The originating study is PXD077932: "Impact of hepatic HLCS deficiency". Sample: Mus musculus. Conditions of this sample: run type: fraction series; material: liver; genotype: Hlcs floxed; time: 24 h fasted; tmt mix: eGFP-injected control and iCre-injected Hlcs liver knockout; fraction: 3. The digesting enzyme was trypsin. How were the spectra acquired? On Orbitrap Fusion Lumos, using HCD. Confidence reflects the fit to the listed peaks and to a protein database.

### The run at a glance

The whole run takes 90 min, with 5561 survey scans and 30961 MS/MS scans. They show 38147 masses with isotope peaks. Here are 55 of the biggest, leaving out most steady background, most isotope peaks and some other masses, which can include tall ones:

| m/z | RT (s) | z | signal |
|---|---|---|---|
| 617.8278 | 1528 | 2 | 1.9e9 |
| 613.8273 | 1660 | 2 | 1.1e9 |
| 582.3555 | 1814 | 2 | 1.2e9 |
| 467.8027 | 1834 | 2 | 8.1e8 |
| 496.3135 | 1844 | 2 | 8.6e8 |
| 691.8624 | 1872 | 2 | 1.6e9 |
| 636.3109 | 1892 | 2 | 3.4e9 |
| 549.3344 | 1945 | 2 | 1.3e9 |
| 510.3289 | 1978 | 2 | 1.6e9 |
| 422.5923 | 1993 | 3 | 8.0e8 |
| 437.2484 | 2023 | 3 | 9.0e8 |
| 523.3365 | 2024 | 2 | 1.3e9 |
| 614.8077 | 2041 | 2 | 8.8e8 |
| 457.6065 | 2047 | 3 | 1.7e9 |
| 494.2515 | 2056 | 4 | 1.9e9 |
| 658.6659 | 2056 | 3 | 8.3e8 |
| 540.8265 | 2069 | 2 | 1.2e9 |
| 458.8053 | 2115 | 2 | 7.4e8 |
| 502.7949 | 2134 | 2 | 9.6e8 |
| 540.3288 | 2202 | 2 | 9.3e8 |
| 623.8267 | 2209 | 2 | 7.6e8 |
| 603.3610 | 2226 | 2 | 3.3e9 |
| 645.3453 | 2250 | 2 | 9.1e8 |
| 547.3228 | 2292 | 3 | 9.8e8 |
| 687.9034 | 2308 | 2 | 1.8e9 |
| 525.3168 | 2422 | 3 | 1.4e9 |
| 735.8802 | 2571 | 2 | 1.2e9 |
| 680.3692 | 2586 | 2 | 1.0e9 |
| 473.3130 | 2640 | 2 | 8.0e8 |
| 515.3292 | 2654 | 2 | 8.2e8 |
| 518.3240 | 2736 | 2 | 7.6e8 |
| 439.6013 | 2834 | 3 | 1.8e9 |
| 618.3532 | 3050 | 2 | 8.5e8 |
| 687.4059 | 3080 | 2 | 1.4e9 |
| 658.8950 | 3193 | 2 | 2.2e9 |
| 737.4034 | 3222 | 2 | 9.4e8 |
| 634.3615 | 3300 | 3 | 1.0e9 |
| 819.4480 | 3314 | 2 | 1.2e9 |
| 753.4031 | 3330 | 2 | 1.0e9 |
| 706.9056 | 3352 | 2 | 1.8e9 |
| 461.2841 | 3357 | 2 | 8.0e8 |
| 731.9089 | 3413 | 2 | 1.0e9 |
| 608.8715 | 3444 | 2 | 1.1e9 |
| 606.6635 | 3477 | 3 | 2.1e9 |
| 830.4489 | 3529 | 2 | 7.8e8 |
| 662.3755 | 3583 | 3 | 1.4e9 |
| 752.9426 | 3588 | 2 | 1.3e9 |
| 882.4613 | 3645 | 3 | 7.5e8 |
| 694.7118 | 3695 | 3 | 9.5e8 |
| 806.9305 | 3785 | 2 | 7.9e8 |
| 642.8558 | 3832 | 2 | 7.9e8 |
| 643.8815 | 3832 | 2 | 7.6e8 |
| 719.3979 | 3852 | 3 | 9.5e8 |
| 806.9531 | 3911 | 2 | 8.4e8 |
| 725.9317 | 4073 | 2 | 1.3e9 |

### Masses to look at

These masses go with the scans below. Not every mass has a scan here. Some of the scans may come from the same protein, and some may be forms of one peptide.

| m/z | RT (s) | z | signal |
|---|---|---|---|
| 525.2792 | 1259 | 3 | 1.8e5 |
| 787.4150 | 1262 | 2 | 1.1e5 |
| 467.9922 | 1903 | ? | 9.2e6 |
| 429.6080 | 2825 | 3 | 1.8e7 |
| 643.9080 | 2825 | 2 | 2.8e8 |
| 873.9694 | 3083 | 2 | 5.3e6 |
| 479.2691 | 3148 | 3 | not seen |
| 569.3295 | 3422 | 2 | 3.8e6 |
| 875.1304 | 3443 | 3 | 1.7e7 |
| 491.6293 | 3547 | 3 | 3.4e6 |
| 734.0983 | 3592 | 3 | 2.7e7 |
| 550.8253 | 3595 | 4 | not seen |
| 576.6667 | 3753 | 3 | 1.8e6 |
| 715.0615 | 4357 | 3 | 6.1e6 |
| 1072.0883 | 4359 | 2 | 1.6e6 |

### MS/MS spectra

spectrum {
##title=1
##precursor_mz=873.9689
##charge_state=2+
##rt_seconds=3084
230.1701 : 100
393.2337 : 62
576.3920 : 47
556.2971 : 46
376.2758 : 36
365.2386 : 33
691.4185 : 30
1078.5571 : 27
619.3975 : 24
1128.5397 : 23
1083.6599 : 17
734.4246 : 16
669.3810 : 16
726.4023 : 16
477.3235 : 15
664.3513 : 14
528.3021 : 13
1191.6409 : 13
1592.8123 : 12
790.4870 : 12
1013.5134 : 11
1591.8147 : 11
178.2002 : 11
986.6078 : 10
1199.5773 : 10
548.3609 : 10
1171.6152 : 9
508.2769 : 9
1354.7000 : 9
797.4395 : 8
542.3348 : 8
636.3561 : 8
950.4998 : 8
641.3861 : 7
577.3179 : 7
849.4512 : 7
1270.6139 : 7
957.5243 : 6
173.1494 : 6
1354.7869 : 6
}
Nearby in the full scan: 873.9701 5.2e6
Peptide: [TMT6plex]-YYIGATDDAATK[TMT6plex] (99%)
Protein: Mesencephalic astrocyte-derived neurotrophic factor (Manf, Q9CXI5)
Marked peaks: 376.2758: y1 +K[TMT6plex], 477.3235: y2 +T, 548.3609: y3 +A, 619.3975: y4 +A, 734.4246: y5 +D, 849.4512: y6 +D, 950.4998: y7 +T, 1078.5571: y9 +GA, 1191.6409: y10 +I, 1354.7000: y11 +Y, 393.2337: b1 +[TMT6plex]-Y, 556.2971: b2 +Y, 669.3810: b3 +I, 726.4023: b4 +G, 797.4395: b5 +A, 1013.5134: b7 +TD, 1128.5397: b8 +D, 1199.5773: b9 +A, 1270.6139: b10 +A, 365.2386: a1, 528.3021: a2, 641.3861: a3, 230.1701: intact tag

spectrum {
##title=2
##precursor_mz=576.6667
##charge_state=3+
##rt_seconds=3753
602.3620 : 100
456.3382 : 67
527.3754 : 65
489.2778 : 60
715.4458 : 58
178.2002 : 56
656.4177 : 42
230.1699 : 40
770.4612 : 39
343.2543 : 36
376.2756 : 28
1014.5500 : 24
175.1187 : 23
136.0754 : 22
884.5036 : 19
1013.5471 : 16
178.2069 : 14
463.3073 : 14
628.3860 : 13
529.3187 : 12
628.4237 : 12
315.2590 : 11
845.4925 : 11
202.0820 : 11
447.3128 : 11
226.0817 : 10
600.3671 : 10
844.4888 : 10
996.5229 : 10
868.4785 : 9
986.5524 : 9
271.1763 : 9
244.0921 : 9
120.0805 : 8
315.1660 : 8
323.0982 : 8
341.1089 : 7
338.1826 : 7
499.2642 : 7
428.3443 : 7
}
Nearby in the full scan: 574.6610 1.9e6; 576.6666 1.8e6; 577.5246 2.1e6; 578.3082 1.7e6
Peptide: [TMT6plex]-LLAENNEIISNIR (99%)
Protein: Alpha-mannosidase 2 (Man2a1, P27046)
Marked peaks: 175.1187: y1 +R, 489.2778: y4 +SNI, 602.3620: y5 +I, 715.4458: y6 +I, 844.4888: y7 +E, 343.2543: b1 +[TMT6plex]-L, 456.3382: b2 +L, 527.3754: b3 +A, 656.4177: b4 +E, 770.4612: b5 +N, 884.5036: b6 +N, 1013.5471: b7 +E, 271.1763: y2-NH3, 996.5229: b7-NH3, 315.2590: a1, 428.3443: a2, 628.4237: a4, 202.0820: internal SN, 226.0817: internal EN-H2O, 244.0921: internal EN, 315.1660: internal ISN, 230.1699: intact tag, 845.4925: y7 iso1

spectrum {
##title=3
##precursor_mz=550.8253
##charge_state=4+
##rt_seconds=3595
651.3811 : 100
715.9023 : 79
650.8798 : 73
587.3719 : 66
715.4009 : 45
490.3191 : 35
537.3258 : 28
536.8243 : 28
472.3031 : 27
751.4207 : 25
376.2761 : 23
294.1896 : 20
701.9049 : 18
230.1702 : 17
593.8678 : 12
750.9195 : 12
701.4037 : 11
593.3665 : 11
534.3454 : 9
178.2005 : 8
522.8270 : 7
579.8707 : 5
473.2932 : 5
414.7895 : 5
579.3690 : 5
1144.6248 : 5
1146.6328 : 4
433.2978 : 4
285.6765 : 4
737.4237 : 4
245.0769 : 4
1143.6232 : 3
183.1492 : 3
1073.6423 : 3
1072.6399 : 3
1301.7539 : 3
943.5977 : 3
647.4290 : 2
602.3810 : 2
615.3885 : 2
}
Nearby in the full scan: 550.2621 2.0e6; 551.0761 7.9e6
Peptide: [TMT6plex]-K[TMT6plex]LQDEIDEALPNK[TMT6plex] (99%)
Protein: Cytochrome P450 3A11 (Cyp3a11, Q64459)
Marked peaks: 376.2761: y1 +K[TMT6plex], 490.3191: y2 +N, 587.3719: y3 +P, 294.1896: y3++, 414.7895: b3++ +[TMT6plex]-K[TMT6plex]LQ, 943.5977: b4 +D, 472.3031: b4++, 1072.6399: b5 +E, 536.8243: b5++, 593.3665: b6++ +I, 650.8798: b7++ +D, 715.4009: b8++ +E, 750.9195: b9++ +A, 473.2932: y2-NH3, 285.6765: y3-NH3++, 245.0769: internal DE, 230.1702: intact tag, 537.3258: b5++ iso1, 593.8678: b6++ iso1, 651.3811: b7++ iso1, 1073.6423: b5 iso1

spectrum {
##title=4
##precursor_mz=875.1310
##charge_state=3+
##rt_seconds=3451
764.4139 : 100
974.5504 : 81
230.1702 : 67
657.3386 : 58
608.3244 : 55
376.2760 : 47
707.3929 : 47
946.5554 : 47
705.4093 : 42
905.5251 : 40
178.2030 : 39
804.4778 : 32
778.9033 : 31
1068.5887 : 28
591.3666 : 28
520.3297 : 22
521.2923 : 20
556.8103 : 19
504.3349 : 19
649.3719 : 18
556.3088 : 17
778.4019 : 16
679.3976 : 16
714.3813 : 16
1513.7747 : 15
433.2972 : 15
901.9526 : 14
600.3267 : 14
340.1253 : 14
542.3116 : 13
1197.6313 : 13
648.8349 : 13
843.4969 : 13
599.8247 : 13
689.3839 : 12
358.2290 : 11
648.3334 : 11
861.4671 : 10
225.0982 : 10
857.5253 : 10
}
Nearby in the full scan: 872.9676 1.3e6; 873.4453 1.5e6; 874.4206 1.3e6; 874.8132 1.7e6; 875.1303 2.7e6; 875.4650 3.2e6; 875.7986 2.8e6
Peptide: [TMT6plex]-GAYSVGPLHSDLEYTVNSQK[TMT6plex] (99%)
Protein: BOS complex subunit NOMO1 (Nomo1, Q6GQT9)
Marked peaks: 376.2760: y1 +K[TMT6plex], 504.3349: y2 +Q, 591.3666: y3 +S, 705.4093: y4 +N, 804.4778: y5 +V, 905.5251: y6 +T, 1068.5887: y7 +Y, 1197.6313: y8 +E, 358.2290: b2 +[TMT6plex]-GA, 521.2923: b3 +Y, 608.3244: b4 +S, 707.3929: b5 +V, 764.4139: b6 +G, 861.4671: b7 +P, 974.5504: b8 +L, 556.3088: b9++ +H, 599.8247: b10++ +S, 657.3386: b11++ +D, 778.4019: b13++ +LE, 689.3839: b5-H2O, 648.3334: b11-H2O++, 679.3976: a5, 946.5554: a8, 225.0982: internal HS, 340.1253: internal HSD, 230.1702: intact tag, 556.8103: b9++ iso1, 600.3267: b10++ iso1, 648.8349: b11-H2O++ iso1, 778.9033: b13++ iso1

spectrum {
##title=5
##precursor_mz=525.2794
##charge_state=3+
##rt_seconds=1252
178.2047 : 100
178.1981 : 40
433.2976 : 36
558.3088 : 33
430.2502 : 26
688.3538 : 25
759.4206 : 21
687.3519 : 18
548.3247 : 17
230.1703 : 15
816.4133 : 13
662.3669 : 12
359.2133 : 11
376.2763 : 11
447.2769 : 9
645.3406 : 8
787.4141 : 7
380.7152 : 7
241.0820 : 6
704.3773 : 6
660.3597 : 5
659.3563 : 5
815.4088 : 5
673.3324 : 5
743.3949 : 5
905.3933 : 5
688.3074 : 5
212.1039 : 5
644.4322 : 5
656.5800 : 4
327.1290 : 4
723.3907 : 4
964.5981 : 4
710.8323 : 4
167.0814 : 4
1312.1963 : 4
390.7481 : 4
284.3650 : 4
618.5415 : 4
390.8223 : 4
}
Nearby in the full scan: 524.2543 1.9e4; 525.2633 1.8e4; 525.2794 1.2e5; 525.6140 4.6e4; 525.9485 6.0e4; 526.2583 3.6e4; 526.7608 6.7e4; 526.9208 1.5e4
Peptide: [TMT6plex]-EAQEQPNDGK[TMT6plex] (99%)
Protein: Roundabout homolog 1 (Robo1, O89026)
Marked peaks: 376.2763: y1 +K[TMT6plex], 433.2976: y2 +G, 548.3247: y3 +D, 662.3669: y4 +N, 759.4206: y5 +P, 359.2133: b1 +[TMT6plex]-E, 430.2502: b2 +A, 558.3088: b3 +Q, 687.3519: b4 +E, 815.4088: b5 +Q, 645.3406: y4-NH3, 659.3563: a4, 787.4141: parent++, 327.1290: internal PND, 230.1703: intact tag

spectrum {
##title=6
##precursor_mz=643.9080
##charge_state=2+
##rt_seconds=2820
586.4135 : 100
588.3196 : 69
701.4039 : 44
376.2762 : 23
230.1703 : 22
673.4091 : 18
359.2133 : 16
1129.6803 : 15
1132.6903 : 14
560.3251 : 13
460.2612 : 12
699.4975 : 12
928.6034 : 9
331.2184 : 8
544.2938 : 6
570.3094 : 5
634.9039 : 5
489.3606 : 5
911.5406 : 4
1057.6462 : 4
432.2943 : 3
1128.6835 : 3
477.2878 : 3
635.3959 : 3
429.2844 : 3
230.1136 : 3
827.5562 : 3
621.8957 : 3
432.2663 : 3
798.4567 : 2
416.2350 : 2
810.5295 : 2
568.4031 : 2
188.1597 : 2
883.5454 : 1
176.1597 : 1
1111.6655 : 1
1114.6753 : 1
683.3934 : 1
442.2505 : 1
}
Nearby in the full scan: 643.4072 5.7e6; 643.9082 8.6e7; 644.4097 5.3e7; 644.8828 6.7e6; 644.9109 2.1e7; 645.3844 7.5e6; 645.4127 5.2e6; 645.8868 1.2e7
Peptide: [TMT6plex]-ETQIPLK[TMT6plex] (99%)
Protein: Cytochrome P450 3A11 (Cyp3a11, Q64459) (or a close relative)
Marked peaks: 376.2762: y1 +K[TMT6plex], 489.3606: y2 +L, 586.4135: y3 +P, 699.4975: y4 +I, 827.5562: y5 +Q, 928.6034: y6 +T, 359.2133: b1 +[TMT6plex]-E, 460.2612: b2 +T, 588.3196: b3 +Q, 701.4039: b4 +I, 798.4567: b5 +P, 911.5406: b6 +L, 568.4031: y3-H2O, 810.5295: y5-NH3, 442.2505: b2-H2O, 570.3094: b3-H2O, 683.3934: b4-H2O, 331.2184: a1, 432.2663: a2, 560.3251: a3, 673.4091: a4, 883.5454: a6, 634.9039: parent-H2O++, 635.3959: parent-NH3++, 230.1136: internal TQ, 230.1703: intact tag

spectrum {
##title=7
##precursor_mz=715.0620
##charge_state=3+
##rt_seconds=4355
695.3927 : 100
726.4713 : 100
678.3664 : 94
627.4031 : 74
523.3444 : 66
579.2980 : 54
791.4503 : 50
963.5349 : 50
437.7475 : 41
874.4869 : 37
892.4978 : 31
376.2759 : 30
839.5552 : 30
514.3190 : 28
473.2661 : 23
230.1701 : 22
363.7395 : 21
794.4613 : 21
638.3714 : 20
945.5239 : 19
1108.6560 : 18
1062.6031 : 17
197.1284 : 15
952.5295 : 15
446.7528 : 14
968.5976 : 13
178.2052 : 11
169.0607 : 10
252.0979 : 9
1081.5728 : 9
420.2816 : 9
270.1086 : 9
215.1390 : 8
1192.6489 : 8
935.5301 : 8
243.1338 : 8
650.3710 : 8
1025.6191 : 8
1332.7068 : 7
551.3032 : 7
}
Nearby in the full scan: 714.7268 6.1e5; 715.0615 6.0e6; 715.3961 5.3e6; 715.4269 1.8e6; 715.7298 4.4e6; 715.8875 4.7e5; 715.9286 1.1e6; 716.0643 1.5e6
Peptide: [TMT6plex]-EGYVLTAVEGTVGDFK[TMT6plex] (99%)
Protein: BOS complex subunit NOMO1 (Nomo1, Q6GQT9)
Marked peaks: 376.2759: y1 +K[TMT6plex], 523.3444: y2 +F, 638.3714: y3 +D, 695.3927: y4 +G, 794.4613: y5 +V, 952.5295: y7 +GT, 1081.5728: y8 +E, 579.2980: b3 +[TMT6plex]-EGY, 678.3664: b4 +V, 791.4503: b5 +L, 892.4978: b6 +T, 963.5349: b7 +A, 1062.6031: b8 +V, 874.4869: b6-H2O, 945.5239: b7-H2O, 551.3032: a3, 650.3710: a4, 197.1284: internal LT-H2O, 215.1390: internal LT, 230.1701: intact tag
Probable co-eluting peptide: [TMT6plex]-GGAVIVLEGTLTA/2 at m/z 715.43, with 514.3190: b4, 627.4031: b5, 726.4713: b6, 839.5552: b7, 968.5976: b8, 1025.6191: b9

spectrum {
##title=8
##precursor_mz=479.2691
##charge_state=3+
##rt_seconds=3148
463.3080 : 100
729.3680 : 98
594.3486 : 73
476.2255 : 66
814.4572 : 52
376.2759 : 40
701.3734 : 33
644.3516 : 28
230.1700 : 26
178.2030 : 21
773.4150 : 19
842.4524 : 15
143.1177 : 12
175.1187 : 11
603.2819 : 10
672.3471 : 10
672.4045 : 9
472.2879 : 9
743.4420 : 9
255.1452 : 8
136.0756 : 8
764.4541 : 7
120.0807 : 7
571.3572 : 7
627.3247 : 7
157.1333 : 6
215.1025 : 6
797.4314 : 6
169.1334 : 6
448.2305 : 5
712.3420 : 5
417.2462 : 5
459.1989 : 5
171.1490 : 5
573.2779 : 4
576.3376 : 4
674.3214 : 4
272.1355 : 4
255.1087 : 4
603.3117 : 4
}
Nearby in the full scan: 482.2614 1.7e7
Peptide: RDFGPVGIMSK[TMT6plex] (99%)
Protein: Cytochrome P450 3A11 (Cyp3a11, Q64459)
Marked peaks: 376.2759: y1 +K[TMT6plex], 463.3080: y2 +S, 594.3486: y3 +M, 764.4541: y5 +GI, 272.1355: b2 +RD, 476.2255: b4 +FG, 573.2779: b5 +P, 672.3471: b6 +V, 729.3680: b7 +G, 842.4524: b8 +I, 576.3376: y3-H2O, 255.1087: b2-NH3, 459.1989: b4-NH3, 712.3420: b7-NH3, 448.2305: a4, 644.3516: a6, 701.3734: a7, 814.4572: a8, 120.0807: imm F, 230.1700: intact tag

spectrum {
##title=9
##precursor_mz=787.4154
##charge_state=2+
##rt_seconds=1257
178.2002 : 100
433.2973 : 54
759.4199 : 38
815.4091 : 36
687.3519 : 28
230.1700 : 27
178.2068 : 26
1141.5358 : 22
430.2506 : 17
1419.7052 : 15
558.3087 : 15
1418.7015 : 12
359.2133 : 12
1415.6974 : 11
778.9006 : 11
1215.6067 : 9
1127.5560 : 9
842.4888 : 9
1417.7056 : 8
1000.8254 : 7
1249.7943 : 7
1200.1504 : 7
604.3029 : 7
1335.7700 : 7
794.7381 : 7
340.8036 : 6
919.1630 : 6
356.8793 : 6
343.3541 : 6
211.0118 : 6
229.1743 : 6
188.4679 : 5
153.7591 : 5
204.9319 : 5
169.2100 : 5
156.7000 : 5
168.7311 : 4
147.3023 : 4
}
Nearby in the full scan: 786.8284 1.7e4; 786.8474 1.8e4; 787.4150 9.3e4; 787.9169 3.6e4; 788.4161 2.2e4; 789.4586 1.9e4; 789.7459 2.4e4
Same neutral mass as scan 5, at another charge and at about the same time. The peaks in common include scan 5's b1, b2, b3, b4, b5, y2 and y5.
Peptide: [TMT6plex]-EAQEQPNDGK[TMT6plex] (99%)
Protein: Roundabout homolog 1 (Robo1, O89026)
Marked peaks: 433.2973: y2 +GK[TMT6plex], 759.4199: y5 +PND, 1215.6067: y9, 359.2133: b1 +[TMT6plex]-E, 430.2506: b2 +A, 558.3087: b3 +Q, 687.3519: b4 +E, 815.4091: b5 +Q, 1141.5358: b8 +PND, 1127.5560: y8-NH3, 778.9006: parent-NH3++, 230.1700: intact tag

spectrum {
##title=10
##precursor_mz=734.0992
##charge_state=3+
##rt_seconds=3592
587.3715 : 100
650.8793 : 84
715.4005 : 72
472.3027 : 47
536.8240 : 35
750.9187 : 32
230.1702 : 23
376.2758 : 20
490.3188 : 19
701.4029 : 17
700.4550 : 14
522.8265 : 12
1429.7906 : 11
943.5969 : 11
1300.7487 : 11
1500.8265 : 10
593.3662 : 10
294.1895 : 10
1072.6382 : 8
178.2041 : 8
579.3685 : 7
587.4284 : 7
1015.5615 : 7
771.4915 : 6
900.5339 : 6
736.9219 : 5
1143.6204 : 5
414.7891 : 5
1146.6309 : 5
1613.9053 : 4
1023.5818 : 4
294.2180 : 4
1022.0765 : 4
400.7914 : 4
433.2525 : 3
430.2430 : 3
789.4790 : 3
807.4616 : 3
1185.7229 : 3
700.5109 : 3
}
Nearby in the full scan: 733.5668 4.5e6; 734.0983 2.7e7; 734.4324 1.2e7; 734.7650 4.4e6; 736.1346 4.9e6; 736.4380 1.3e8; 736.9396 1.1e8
Same neutral mass as scan 3, at another charge and at about the same time. Recurring here: that scan's b6++, b7++, b8++, b9++, y1, y2, y3 and y3++.
Peptide: [TMT6plex]-K[TMT6plex]LQDEIDEALPNK[TMT6plex] (99%)
Protein: Cytochrome P450 3A11 (Cyp3a11, Q64459)
Marked peaks: 376.2758: y1 +K[TMT6plex], 490.3188: y2 +N, 587.3715: y3 +P, 294.1895: y3++, 700.4550: y4 +L, 771.4915: y5 +A, 900.5339: y6 +E, 1015.5615: y7 +D, 587.4284: b1 +[TMT6plex]-K[TMT6plex], 294.2180: b1++, 700.5109: b2 +L, 414.7891: b3++ +Q, 943.5969: b4 +D, 472.3027: b4++, 1072.6382: b5 +E, 536.8240: b5++, 1185.7229: b6 +I, 593.3662: b6++, 1300.7487: b7 +D, 650.8793: b7++, 1429.7906: b8 +E, 715.4005: b8++, 1500.8265: b9 +A, 750.9187: b9++, 1613.9053: b10 +L, 807.4616: b10++, 230.1702: intact tag

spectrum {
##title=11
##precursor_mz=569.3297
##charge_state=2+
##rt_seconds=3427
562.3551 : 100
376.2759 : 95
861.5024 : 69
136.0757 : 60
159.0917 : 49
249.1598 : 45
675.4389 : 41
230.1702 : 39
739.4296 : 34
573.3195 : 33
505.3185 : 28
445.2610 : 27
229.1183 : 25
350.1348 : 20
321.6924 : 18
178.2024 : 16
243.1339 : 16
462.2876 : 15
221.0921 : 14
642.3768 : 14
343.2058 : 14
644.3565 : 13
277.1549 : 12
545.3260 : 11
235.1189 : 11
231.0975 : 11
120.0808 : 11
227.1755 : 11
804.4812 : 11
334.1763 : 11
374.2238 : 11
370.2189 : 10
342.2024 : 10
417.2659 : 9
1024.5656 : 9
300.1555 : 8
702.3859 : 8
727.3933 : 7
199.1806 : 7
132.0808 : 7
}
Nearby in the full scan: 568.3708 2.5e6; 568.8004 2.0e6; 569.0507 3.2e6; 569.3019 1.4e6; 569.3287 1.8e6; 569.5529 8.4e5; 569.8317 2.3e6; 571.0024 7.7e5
Peptide: IYGELWK[TMT6plex] (99%)
Protein: Protein MEMO1 (Memo1, Q91VH6)
Marked peaks: 376.2759: y1 +K[TMT6plex], 562.3551: y2 +W, 675.4389: y3 +L, 804.4812: y4 +E, 861.5024: y5 +G, 1024.5656: y6 +Y, 277.1549: b2 +IY, 334.1763: b3 +G, 545.3260: y2-NH3, 249.1598: a2, 221.0921: internal YG, 243.1339: internal EL, 300.1555: internal GEL, 350.1348: internal YGE, 136.0757: imm Y, 159.0917: imm W, 230.1702: intact tag

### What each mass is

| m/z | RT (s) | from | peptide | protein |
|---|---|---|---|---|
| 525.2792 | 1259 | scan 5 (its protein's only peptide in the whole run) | [TMT6plex]-EAQEQPNDGK[TMT6plex] | Robo1 (rests on one peptide) |
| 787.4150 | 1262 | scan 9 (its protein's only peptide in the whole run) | [TMT6plex]-EAQEQPNDGK[TMT6plex] | Robo1 (rests on one peptide) |
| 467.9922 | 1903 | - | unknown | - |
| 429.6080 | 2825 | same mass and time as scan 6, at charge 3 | [TMT6plex]-ETQIPLK[TMT6plex] | Cyp3a11 (or a close relative) |
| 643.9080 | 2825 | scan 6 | [TMT6plex]-ETQIPLK[TMT6plex] | Cyp3a11 (or a close relative) |
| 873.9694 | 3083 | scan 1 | [TMT6plex]-YYIGATDDAATK[TMT6plex] | Manf |
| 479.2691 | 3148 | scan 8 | RDFGPVGIMSK[TMT6plex] | Cyp3a11 |
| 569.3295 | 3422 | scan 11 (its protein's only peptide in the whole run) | IYGELWK[TMT6plex] | Memo1 (rests on one peptide) |
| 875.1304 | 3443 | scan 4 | [TMT6plex]-GAYSVGPLHSDLEYTVNSQK[TMT6plex] | Nomo1 |
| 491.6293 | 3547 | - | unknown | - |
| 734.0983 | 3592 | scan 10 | [TMT6plex]-K[TMT6plex]LQDEIDEALPNK[TMT6plex] | Cyp3a11 |
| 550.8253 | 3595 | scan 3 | [TMT6plex]-K[TMT6plex]LQDEIDEALPNK[TMT6plex] | Cyp3a11 |
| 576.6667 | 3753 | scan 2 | [TMT6plex]-LLAENNEIISNIR | Man2a1 |
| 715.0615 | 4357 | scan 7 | [TMT6plex]-EGYVLTAVEGTVGDFK[TMT6plex] | Nomo1 |
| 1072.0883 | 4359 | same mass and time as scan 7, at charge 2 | [TMT6plex]-EGYVLTAVEGTVGDFK[TMT6plex] | Nomo1 |

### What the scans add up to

- Scans 3, 6, 8 and 10: 3 peptides of Cytochrome P450 3A11 (Cyp3a11, Q64459). These scans cover residues 106-116, 331-343 and 471-477 of its 504 residues. 1 of the peptides could also come from a close relative.
- Scans 4 and 7: 2 peptides of BOS complex subunit NOMO1 (Nomo1, Q6GQT9). These scans cover residues 828-863 of its 1214 residues.